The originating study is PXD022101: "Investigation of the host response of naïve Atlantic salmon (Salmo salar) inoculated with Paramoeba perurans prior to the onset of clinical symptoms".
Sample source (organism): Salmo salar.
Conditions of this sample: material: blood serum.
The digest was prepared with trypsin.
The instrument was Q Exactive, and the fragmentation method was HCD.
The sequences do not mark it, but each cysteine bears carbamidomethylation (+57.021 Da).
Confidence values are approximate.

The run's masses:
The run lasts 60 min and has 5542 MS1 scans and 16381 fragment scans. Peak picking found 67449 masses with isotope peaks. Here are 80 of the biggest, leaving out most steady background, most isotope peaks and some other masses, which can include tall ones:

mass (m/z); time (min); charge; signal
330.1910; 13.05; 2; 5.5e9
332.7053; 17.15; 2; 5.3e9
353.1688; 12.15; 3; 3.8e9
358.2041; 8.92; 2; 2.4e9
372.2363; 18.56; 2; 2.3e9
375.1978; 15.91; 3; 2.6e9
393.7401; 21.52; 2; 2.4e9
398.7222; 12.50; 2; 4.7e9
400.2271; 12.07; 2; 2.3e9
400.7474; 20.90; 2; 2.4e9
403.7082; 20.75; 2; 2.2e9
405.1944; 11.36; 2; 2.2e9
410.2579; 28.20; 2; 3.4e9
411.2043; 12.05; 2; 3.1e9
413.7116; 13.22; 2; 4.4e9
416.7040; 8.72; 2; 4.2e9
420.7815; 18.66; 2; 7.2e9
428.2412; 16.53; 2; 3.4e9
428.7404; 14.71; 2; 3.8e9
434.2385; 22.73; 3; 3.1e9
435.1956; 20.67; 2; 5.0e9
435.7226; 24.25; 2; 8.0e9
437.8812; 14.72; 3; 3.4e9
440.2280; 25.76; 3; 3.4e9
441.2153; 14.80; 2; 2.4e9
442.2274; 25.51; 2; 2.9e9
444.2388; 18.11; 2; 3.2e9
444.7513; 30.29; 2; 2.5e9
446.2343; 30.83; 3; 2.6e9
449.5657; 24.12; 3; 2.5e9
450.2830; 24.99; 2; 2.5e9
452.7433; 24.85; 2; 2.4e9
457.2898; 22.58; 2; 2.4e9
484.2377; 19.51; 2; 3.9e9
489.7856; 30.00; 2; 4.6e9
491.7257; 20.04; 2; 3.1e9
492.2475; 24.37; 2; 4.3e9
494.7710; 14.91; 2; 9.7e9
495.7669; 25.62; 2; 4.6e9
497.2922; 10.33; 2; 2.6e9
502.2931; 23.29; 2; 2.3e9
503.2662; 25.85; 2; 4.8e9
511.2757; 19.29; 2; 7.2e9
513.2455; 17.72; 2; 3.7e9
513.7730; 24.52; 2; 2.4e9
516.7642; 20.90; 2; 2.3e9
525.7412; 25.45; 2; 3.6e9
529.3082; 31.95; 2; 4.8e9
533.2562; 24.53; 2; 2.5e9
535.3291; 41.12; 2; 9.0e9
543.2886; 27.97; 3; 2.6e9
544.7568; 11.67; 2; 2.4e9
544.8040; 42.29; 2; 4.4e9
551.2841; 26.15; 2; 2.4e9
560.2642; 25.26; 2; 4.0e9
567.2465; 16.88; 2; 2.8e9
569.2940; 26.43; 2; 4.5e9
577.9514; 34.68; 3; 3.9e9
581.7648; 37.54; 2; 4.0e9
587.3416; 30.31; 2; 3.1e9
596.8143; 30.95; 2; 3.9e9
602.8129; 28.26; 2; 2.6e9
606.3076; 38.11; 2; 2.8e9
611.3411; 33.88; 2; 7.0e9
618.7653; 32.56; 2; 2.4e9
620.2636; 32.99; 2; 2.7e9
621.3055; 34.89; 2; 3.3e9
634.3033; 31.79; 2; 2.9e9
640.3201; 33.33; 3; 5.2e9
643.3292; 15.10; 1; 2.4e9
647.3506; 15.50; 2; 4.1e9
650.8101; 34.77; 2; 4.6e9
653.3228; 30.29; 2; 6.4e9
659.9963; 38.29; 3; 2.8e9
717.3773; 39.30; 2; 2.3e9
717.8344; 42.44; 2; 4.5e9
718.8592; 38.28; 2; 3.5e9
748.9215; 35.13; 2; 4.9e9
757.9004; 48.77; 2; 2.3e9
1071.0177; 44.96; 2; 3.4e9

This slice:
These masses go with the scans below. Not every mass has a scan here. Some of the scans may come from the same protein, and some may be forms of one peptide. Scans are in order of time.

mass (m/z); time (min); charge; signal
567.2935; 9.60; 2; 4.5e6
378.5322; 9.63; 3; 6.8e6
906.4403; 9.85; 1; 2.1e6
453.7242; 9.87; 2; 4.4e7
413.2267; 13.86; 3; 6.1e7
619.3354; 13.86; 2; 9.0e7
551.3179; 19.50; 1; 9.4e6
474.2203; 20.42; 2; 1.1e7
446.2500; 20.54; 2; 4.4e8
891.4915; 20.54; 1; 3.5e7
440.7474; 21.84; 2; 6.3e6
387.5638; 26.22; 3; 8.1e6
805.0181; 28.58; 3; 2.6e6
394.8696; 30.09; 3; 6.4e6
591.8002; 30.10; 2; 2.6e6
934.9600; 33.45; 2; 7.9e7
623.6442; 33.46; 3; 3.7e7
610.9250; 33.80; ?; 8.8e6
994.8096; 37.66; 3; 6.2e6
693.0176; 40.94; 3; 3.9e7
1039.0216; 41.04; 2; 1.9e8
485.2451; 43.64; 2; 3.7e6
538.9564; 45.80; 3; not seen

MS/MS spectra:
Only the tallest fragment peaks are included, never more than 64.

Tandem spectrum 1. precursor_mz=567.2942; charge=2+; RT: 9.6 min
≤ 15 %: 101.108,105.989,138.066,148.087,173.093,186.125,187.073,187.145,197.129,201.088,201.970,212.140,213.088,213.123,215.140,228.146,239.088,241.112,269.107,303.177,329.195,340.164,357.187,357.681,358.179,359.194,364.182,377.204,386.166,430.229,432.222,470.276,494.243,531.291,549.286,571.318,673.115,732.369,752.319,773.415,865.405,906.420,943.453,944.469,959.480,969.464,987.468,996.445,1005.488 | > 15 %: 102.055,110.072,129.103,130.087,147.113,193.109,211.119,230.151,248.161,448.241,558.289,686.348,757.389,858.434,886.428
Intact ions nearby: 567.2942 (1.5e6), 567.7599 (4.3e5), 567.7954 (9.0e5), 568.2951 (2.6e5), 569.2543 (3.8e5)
Fragment annotation:
248.161 y2
129.103 y1-H2O
686.348 b6
886.428 b8
147.113 y1
130.087 y1-NH3
757.389 b7
858.434 a8
448.241 y4
230.151 y2-H2O
558.289 prec-H2O^2+
102.055 immonium E
211.119 b2-NH3
359.194 y3-H2O
987.468 b9
959.480 a9
340.164 b3-NH3
215.140 int LT
969.464 b9-H2O
187.145 int LT-CO
101.108 immonium K
228.146 b2
201.088 int AE
430.229 y4-H2O
571.318 b5
173.093 int AE-CO
470.276 b4
357.187 b3
377.204 y3
197.129 int LT-H2O
494.243 b9^2+
329.195 a3
187.073 int DA
Peptide candidates:
  ARELTDAETK [99%]
Source protein: Parvalbumin beta 1 (Q91482)

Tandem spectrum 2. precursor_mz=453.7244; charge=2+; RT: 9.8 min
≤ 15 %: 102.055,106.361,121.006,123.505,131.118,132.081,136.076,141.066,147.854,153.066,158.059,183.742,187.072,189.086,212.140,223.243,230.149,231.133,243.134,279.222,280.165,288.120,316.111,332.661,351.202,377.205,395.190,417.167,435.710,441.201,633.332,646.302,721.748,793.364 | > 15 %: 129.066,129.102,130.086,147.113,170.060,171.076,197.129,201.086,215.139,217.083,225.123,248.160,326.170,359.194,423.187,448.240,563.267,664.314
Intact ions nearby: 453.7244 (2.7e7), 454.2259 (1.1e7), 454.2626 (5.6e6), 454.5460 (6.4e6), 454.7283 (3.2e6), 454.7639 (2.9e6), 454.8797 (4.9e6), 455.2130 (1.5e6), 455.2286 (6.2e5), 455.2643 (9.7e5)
Against scan 1, this peptide measures about 227.14 Da lighter. The peaks in common include scan 1's y1, y2, y3 and y4. Shifted by that mass: that scan's b4 to 243.134 (b2 here).
Fragment annotation:
215.139 a2
248.160 y2
563.267 y5
664.314 y6
448.240 y4
147.113 y1
129.102 y1-H2O
359.194 y3-H2O
225.123 b2-H2O
217.083 int TD
326.170 b3-H2O
201.086 int AE
130.086 y1-NH3
288.120 int TDA
102.055 a1
230.149 y2-H2O
189.086 int TD-CO
243.134 b2
646.302 y6-H2O
332.661 y6^2+
187.072 int DA
316.111 int DAE
377.205 y3
441.201 b4-H2O
231.133 y2-NH3
Peptide candidates:
  ELTDAETK [99%]
Source protein: Parvalbumin beta 1 (Q91482)

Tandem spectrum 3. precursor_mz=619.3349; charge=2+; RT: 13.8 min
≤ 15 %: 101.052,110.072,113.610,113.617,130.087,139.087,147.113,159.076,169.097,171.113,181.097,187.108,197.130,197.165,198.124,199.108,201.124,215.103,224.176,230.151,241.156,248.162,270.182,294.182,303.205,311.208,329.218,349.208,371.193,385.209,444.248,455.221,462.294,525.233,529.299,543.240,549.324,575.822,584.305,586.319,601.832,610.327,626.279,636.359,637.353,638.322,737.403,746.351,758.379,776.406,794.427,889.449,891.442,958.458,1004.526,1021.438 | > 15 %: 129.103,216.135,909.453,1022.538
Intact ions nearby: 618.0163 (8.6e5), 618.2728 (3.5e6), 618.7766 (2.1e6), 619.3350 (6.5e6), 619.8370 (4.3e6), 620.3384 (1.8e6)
Fragment annotation:
129.103 y1-H2O
216.135 b2
1022.538 y10
909.453 y9
794.427 y8
147.113 y1
329.218 b3
311.208 b3-H2O
349.208 y3
198.124 b2-H2O
248.162 y2
130.087 y1-NH3
199.108 b2-NH3
444.248 b4
575.822 y11^2+
636.359 y6
1004.526 y10-H2O
610.327 prec-H2O^2+
891.442 y9-H2O
737.403 y7
462.294 y4
549.324 y5
159.076 int GT
230.151 y2-H2O
584.305 b6-H2O
201.124 int SL
Peptide candidates:
  SKLDGTSSLTTK [99%]
Source protein: Apolipoprotein B-100 isoform X1 (apobb.1, A0A1S3M8X5)
Probably co-isolated: VDAGM[Oxidation]CGPEGVK (2+, m/z 618.27): b2 215.103, y3 303.205, y5 529.299, y6 586.319, y7 746.351

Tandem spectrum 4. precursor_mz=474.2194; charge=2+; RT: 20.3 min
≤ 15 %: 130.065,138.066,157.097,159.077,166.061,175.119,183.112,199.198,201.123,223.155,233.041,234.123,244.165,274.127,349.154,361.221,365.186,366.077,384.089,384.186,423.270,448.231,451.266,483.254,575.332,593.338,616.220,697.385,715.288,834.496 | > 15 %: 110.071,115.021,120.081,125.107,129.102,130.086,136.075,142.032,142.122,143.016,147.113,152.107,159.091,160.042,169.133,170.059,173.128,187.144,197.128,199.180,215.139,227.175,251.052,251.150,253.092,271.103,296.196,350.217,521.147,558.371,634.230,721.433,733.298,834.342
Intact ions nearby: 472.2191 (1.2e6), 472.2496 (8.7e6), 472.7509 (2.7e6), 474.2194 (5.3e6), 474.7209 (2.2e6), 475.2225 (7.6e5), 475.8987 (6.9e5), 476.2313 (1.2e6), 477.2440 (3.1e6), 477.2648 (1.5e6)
Fragment annotation: none
Peptide candidates: no peptide assigned

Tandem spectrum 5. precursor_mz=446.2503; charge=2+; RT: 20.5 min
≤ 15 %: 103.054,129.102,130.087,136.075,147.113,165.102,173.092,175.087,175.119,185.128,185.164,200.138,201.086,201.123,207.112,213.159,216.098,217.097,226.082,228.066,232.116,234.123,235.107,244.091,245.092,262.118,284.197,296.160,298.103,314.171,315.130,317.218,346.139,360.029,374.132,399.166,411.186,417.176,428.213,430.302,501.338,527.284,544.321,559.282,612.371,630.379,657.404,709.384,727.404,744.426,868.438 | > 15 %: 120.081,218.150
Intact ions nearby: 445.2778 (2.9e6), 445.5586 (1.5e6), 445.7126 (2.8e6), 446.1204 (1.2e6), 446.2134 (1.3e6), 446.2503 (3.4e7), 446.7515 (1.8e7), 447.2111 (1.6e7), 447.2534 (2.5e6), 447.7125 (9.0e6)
Fragment annotation:
120.081 immonium F
218.150 y2
147.113 y1
129.102 y1-H2O
317.218 y3
262.118 b2
630.379 y6
315.130 int NEA
744.426 y7
430.302 y4
245.092 b2-NH3
130.087 y1-NH3
501.338 y5
314.171 int EAL
428.213 int NEAL
244.091 int NE
374.132 b3-NH3
201.086 int EA
727.404 y7-NH3
200.138 y2-H2O
284.197 int ALV
185.128 int AL
612.371 y6-H2O
234.123 a2
296.160 int EAL-H2O
213.159 int LV
185.164 int LV-CO
226.082 int NE-H2O
216.098 int NE-CO
173.092 int EA-CO
201.123 y2-NH3
Peptide candidates:
  FNEALVAK [99%]
Source protein: Apolipoprotein B-100 isoform X1 (apobb.1, A0A1S3M8X5)

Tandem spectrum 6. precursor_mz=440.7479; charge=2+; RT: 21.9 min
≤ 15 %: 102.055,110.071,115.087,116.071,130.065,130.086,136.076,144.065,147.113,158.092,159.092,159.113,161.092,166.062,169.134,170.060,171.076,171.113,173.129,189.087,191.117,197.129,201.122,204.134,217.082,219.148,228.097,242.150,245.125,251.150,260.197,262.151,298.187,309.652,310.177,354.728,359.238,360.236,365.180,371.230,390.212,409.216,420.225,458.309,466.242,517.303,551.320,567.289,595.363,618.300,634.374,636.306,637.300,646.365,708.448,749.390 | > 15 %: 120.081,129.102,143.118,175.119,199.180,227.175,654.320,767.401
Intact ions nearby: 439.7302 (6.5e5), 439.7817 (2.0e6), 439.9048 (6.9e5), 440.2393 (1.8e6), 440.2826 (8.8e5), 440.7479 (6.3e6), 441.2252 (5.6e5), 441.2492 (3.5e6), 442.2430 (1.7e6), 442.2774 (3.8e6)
Fragment annotation:
654.320 y6
199.180 a2
120.081 immonium F
767.401 y7
175.119 y1
227.175 b2
567.289 y5
466.242 y4
189.087 int ST
245.125 y2-NH3
173.129 int LS-CO
158.092 y1-NH3
201.122 int LS
636.306 y6-H2O
749.390 y7-H2O
171.076 int ST-H2O
637.300 y6-NH3
262.151 y2
409.216 y3
161.092 int ST-CO
Peptide candidates:
  ILSTGFSR [99%]
Source protein: Coronin (COR1A, C0H959)

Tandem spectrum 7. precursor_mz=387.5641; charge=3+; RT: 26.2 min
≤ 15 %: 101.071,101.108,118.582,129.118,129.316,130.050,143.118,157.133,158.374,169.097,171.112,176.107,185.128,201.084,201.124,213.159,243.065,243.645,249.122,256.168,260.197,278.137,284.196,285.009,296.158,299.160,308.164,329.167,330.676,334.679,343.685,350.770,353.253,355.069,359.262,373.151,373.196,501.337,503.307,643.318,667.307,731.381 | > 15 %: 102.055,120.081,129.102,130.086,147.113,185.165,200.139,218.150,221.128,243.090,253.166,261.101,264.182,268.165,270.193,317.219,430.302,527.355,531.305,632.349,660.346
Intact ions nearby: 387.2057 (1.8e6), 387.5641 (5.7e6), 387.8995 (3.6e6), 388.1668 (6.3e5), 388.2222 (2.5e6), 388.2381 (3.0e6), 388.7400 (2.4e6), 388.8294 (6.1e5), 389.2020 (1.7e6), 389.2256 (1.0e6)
Relative to scan 5, the neutral mass is about 269.18 Da heavier. Recurring here: scan 5's y1, y2, y3, y4 and y5. Shifted by that mass: scan 5's b2 to 531.305 (b4 here).
Fragment annotation:
218.150 y2
147.113 y1
120.081 immonium F
129.102 y1-H2O
660.346 b5
430.302 y4
317.219 y3
253.166 b2-NH3
531.305 b4
102.055 immonium E
130.086 y1-NH3
632.349 a5
185.165 int LV-CO
270.193 b2
200.139 y2-H2O
213.159 int LV
501.337 y5
731.381 b6
157.133 int AL-CO
185.128 int AL
143.118 int VA-CO
643.318 b5-NH3
284.196 int ALV
330.676 b5^2+
171.112 int VA
201.124 y2-NH3
503.307 a4
101.108 immonium K
Peptide candidates:
  LRFNEALVAK [99%]
Source protein: Apolipoprotein B-100 isoform X1 (apobb.1, A0A1S3M8X5)

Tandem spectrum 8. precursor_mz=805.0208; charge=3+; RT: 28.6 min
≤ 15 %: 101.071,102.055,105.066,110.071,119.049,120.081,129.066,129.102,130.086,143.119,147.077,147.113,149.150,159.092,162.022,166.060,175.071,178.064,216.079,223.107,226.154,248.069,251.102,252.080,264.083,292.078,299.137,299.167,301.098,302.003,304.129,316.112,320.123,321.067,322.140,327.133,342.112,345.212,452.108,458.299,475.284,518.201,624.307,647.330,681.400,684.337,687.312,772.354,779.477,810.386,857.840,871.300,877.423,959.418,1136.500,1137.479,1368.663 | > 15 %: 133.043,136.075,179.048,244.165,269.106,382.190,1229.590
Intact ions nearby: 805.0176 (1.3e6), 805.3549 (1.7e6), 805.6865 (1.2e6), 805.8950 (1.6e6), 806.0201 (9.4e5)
Fragment annotation:
136.075 immonium Y
244.165 y2
133.043 immonium C(cam)
129.102 y1-H2O
147.113 y1
345.212 y3
226.154 y2-H2O
320.123 b3-H2O
110.071 immonium H
175.071 b2
130.086 y1-NH3
684.337 y12^2+
452.108 int CCM
102.055 immonium E
147.077 a2
779.477 y7
458.299 y4
959.418 y16^2+
322.140 int YGT
304.129 int YGT-H2O
Peptide candidates:
  SSYGTCCMVSEENEHAIITPK [90%]
Source protein: Fructose-1,6-bisphosphatase isozyme 2 (fbp2, B5DGL9)
Probably co-isolated: MHLPELQDGDQTVK (2+, m/z 805.90): b2 269.106, b3 382.190, y4 475.284, y6 647.330, b10 1136.500, y11 1229.590

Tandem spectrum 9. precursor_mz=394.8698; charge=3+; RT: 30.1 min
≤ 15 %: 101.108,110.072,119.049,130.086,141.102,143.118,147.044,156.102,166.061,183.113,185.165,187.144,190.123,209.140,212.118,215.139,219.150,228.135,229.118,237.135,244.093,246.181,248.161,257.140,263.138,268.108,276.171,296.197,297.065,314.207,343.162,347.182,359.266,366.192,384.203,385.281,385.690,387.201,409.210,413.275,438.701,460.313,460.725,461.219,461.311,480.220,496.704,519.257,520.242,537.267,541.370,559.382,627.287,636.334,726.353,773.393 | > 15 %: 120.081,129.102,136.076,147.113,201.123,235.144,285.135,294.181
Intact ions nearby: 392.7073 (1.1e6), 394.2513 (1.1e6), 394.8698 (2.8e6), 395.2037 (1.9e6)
Fragment annotation:
136.076 immonium Y
294.181 y2
129.102 y1-H2O
120.081 immonium F
147.113 y1
235.144 a2
285.135 int FH
110.072 immonium H
130.086 y1-NH3
384.203 int VFH
636.334 y5
480.220 int HVQD
387.201 y6^2+
237.135 int HV
257.140 int FH-CO
773.393 y6
209.140 int HV-CO
343.162 int VQD
537.267 y4
276.171 y2-H2O
409.210 y3
520.242 y4-NH3
263.138 b2
228.135 int VQ
519.257 y4-H2O
244.093 int QD
101.108 immonium K
Peptide candidates:
  YVFHVQDFK [99%]
Source protein: Galectin-3-binding protein (LG3BP, B5X3W8)

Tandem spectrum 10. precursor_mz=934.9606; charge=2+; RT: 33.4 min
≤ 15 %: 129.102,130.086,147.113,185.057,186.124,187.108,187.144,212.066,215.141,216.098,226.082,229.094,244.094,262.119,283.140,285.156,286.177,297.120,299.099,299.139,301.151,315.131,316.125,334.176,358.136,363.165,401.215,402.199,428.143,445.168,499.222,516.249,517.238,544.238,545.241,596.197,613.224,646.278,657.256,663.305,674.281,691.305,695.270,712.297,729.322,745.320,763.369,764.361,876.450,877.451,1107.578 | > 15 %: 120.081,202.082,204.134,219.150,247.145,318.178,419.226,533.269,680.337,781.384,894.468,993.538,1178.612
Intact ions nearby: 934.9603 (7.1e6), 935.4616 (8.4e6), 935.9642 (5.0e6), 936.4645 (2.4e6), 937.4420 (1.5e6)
Fragment annotation:
219.150 a2
120.081 immonium F
781.384 y7
894.468 y8
247.145 b2
533.269 y5
680.337 y6
419.226 y4
318.178 y3
204.134 y2
202.082 int SN
993.538 y9
1178.612 y11
1107.578 y10
244.094 int NE
301.151 y3-NH3
316.125 int SNN
445.168 int SNNE
129.102 y1-H2O
216.098 int NT
215.141 int LT
147.113 y1
315.131 int NEA
545.241 b5-NH3
186.124 y2-H2O
187.144 int LT-CO
229.094 int NN
674.281 b6-NH3
358.136 int NNE
334.176 b3
663.305 y6-NH3
130.086 y1-NH3
363.165 int TFN
187.108 y2-NH3
745.320 b7-NH3
763.369 y7-H2O
401.215 y4-H2O
876.450 y8-H2O
691.305 b6
402.199 y4-NH3
226.082 int NE-H2O
285.156 int ANV
262.119 int FN
764.361 y7-NH3
297.120 int NEA-H2O
Peptide candidates:
  FVSNNEANVLTFNTNGK [99%]
Source protein: Apolipoprotein B-100 isoform X1 (apobb.1, A0A1S3M8X5)

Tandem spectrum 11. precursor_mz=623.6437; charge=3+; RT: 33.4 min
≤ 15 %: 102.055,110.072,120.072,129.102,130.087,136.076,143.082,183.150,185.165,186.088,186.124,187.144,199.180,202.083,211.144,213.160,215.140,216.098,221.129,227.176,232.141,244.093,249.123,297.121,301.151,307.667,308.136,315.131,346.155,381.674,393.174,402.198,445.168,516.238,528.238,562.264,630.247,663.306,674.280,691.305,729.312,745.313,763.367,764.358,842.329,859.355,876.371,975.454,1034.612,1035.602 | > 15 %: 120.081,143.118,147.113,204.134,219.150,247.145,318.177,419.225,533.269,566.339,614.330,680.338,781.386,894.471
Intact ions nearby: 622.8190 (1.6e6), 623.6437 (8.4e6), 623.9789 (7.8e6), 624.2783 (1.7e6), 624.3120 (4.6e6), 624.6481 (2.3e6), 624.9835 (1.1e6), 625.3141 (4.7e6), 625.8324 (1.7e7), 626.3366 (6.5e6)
Same neutral mass as scan 10, at another charge and at about the same time. Shared peaks include that scan's y1, y2, y3, y4, y5, y6, y7 and y8.
Fragment annotation:
120.081 immonium F
219.150 a2
781.386 y7
680.338 y6
533.269 y5
894.471 y8
247.145 b2
318.177 y3
147.113 y1
419.225 y4
204.134 y2
221.129 int TF-CO
129.102 y1-H2O
186.124 y2-H2O
186.088 int AN
187.144 int LT-CO
130.087 y1-NH3
516.238 y5-NH3
244.093 int NE
445.168 int SNNE
859.355 b8-NH3
763.367 y7-H2O
249.123 int TF
202.083 int SN
216.098 int NT
301.151 y3-NH3
215.140 int LT
691.305 b6
975.454 b9
402.198 y4-NH3
764.358 y7-NH3
674.280 b6-NH3
562.264 b5
745.313 b7-NH3
185.165 int VL-CO
315.131 int NEA
213.160 int VL
663.306 y6-NH3
297.121 int NEA-H2O
102.055 immonium E
Peptide candidates:
  FVSNNEANVLTFNTNGK [99%]
Source protein: Apolipoprotein B-100 isoform X1 (apobb.1, A0A1S3M8X5)

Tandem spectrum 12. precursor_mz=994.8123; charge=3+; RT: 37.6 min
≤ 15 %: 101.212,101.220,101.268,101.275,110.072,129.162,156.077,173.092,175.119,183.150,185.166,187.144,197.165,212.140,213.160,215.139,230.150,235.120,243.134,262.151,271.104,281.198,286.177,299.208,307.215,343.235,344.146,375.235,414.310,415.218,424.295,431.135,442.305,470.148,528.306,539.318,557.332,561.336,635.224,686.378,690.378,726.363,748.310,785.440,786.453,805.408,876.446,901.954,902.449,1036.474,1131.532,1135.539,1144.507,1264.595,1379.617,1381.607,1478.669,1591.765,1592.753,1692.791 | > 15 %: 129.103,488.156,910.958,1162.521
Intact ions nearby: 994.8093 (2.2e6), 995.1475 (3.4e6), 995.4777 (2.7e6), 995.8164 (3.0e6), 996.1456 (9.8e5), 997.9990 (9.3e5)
Fragment annotation: none
Peptide candidates: no peptide assigned

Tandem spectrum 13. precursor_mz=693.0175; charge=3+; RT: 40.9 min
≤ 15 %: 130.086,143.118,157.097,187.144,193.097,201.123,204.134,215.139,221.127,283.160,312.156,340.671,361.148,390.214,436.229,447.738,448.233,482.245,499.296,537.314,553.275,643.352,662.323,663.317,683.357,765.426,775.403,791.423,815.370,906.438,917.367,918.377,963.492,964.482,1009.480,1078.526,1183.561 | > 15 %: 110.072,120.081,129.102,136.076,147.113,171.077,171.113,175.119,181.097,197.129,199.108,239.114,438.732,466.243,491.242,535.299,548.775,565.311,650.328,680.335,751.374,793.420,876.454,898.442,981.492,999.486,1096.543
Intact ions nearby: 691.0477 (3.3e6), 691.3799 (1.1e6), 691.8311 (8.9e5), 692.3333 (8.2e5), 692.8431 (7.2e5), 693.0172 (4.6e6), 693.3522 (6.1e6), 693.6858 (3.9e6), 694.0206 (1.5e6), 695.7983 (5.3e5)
Fragment annotation:
680.335 b6
120.081 immonium F
751.374 y6
898.442 y7
1096.543 y9
171.113 int PT-CO
535.299 y4
110.072 immonium H
650.328 y5
999.486 y8
239.114 b2
565.311 b5
793.420 b7
438.732 b8-H2O^2+
199.108 int PT
466.243 b4
181.097 int PT-H2O
548.775 y9^2+
876.454 b8-H2O
175.119 y1
981.492 b9
491.242 y8-H2O^2+
197.129 int TL-H2O
436.229 y3
1078.526 y9-H2O
340.671 b6^2+
662.323 b6-H2O
963.492 b9-H2O
482.245 b9-H2O^2+
447.738 b8^2+
187.144 int TL-CO
775.403 b7-H2O
215.139 int TL
964.482 b9-NH3
448.233 b4-H2O
537.314 a5
765.426 a7
283.160 b5^2+
Peptide candidates:
  HTLNVDITSPTFTDVNFR [99%]
Source protein: Apolipoprotein B-100 isoform X1 (apobb.1, A0A1S3M8X5)

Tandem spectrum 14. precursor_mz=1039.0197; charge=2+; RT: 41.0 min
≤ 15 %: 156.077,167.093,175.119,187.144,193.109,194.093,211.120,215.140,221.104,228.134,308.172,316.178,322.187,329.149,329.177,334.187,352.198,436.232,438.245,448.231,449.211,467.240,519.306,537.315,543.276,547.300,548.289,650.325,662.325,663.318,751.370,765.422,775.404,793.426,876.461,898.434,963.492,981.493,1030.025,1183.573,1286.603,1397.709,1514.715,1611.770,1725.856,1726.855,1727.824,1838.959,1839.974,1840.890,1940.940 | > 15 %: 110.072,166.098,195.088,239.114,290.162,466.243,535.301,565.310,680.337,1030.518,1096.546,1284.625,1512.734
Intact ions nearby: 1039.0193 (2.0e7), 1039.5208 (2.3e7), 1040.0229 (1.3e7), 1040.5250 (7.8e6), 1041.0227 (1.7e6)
Same neutral mass as scan 13, at another charge and at about the same time. Shared peaks include that scan's b9, y1, y3, y4, y5, y6, y7 and y9.
Fragment annotation:
239.114 b2
110.072 immonium H
535.301 y4
1284.625 y11
1096.546 y9
680.337 b6
1512.734 y13
565.310 b5
466.243 b4
1030.518 prec-NH3^2+
1183.573 y10
1397.709 y12
211.120 a2
537.315 a5
175.119 y1
662.325 b6-H2O
221.104 b2-H2O
1030.025 prec-H2O^2+
448.231 b4-H2O
547.300 b5-H2O
352.198 b3
793.426 b7
187.144 int TL-CO
663.318 b6-NH3
1726.855 y15 iso1
329.149 int NVD
876.461 b8-H2O
215.140 int TL
449.211 b4-NH3
436.232 y3
963.492 b9-H2O
1725.856 y15
751.370 y6
765.422 a7
775.404 b7-H2O
650.325 y5
981.493 b9
898.434 y7
548.289 b5-NH3
438.245 a4
228.134 int LN
334.187 b3-H2O
322.187 y2
Peptide candidates:
  HTLNVDITSPTFTDVNFR [99%]
Source protein: Apolipoprotein B-100 isoform X1 (apobb.1, A0A1S3M8X5)

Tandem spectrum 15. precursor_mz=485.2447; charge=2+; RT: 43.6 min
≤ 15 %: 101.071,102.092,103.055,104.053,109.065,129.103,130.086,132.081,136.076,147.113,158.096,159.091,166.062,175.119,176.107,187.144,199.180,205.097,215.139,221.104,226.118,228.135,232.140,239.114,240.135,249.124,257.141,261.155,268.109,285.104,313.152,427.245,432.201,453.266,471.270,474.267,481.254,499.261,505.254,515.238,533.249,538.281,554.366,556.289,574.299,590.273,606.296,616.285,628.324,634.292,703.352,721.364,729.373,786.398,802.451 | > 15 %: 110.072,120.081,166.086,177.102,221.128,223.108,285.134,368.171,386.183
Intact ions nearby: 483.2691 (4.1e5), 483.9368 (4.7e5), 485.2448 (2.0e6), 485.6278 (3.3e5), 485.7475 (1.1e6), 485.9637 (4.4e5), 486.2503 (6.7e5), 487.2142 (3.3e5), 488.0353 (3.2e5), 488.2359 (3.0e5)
Fragment annotation:
120.081 immonium F
221.128 a2
166.086 y1
285.134 int FH
223.108 y2
110.072 immonium H
386.183 int FHT
368.171 int FHT-H2O
616.285 b5-H2O
249.124 b2
239.114 int HT
703.352 y6-H2O
533.249 b4
187.144 int TI-CO
556.289 y5-H2O
634.292 b5
221.104 int HT-H2O
215.139 int TI
257.141 int FH-CO
721.364 y6
205.097 y2-H2O
432.201 int FFH
515.238 b4-H2O
505.254 a4
786.398 b7-H2O
574.299 y5
729.373 b6-H2O
Peptide candidates:
  TFFHTIGF [99%]
Source protein: Parvalbumin beta 1 (Q91482)

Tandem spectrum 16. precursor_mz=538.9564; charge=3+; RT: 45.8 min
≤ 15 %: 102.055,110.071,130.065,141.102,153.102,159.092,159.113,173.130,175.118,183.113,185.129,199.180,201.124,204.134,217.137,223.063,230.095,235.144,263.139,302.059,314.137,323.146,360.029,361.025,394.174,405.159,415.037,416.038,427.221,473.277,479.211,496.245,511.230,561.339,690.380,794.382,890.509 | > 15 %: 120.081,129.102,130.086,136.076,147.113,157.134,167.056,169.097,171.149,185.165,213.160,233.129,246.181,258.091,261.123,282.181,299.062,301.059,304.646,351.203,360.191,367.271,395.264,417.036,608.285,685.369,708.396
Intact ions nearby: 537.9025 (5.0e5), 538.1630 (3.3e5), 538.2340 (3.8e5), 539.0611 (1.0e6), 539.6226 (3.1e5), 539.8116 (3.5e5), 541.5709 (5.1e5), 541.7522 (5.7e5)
Fragment annotation:
608.285 y5
129.102 y1-H2O
282.181 b3
708.396 b7
120.081 immonium F
304.646 y5^2+
351.203 y3
147.113 y1
395.264 b4
130.086 y1-NH3
367.271 a4
314.137 int PSE
511.230 y4
102.055 immonium E
794.382 y7
405.159 int PCF
204.134 y2
690.380 b7-H2O
427.221 int IPSE
561.339 b6-H2O
Peptide candidates:
  LPAIPSEISVPCFGK [99%]
Source protein: Apolipoprotein B-100 isoform X1 (apobb.1, A0A1S3M8X5)

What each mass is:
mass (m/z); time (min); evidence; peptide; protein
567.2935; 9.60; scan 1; ARELTDAETK; Parvalbumin beta 1 (Q91482)
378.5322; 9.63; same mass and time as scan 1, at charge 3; ARELTDAETK; Parvalbumin beta 1 (Q91482)
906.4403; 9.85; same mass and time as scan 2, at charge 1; ELTDAETK; Parvalbumin beta 1 (Q91482)
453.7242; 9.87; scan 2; ELTDAETK; Parvalbumin beta 1 (Q91482)
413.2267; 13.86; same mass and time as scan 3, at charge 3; SKLDGTSSLTTK; apobb.1
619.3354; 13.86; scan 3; SKLDGTSSLTTK; apobb.1
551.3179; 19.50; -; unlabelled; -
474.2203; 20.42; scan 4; unlabelled; -
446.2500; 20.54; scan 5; FNEALVAK; apobb.1
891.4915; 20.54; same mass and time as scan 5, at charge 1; FNEALVAK; apobb.1
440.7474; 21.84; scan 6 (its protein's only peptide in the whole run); ILSTGFSR; COR1A (rests on one peptide)
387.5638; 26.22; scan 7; LRFNEALVAK; apobb.1
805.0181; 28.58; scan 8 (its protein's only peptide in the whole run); SSYGTCCMVSEENEHAIITPK; fbp2 (rests on one peptide)
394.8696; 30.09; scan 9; YVFHVQDFK; LG3BP
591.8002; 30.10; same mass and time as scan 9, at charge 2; YVFHVQDFK; LG3BP
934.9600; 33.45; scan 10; FVSNNEANVLTFNTNGK; apobb.1
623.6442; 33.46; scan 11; FVSNNEANVLTFNTNGK; apobb.1
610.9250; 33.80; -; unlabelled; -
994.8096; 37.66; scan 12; unlabelled; -
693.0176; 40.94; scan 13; HTLNVDITSPTFTDVNFR; apobb.1
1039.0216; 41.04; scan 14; HTLNVDITSPTFTDVNFR; apobb.1
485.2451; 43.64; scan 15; TFFHTIGF; Parvalbumin beta 1 (Q91482)
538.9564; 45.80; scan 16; LPAIPSEISVPCFGK; apobb.1

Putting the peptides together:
- Scans 1, 2 and 15: 3 peptides of Parvalbumin beta 1 (Q91482). These scans cover residues 29-36 and 75-84 of its 109 residues.
- Scans 3, 5, 7, 10, 11, 13, 14 and 16: 6 peptides of Apolipoprotein B-100 isoform X1 (apobb.1, A0A1S3M8X5). These scans cover residues 2584-2598, 2896-2905, 3068-3079, 3261-3277 and 3422-3439 of its 3630 residues.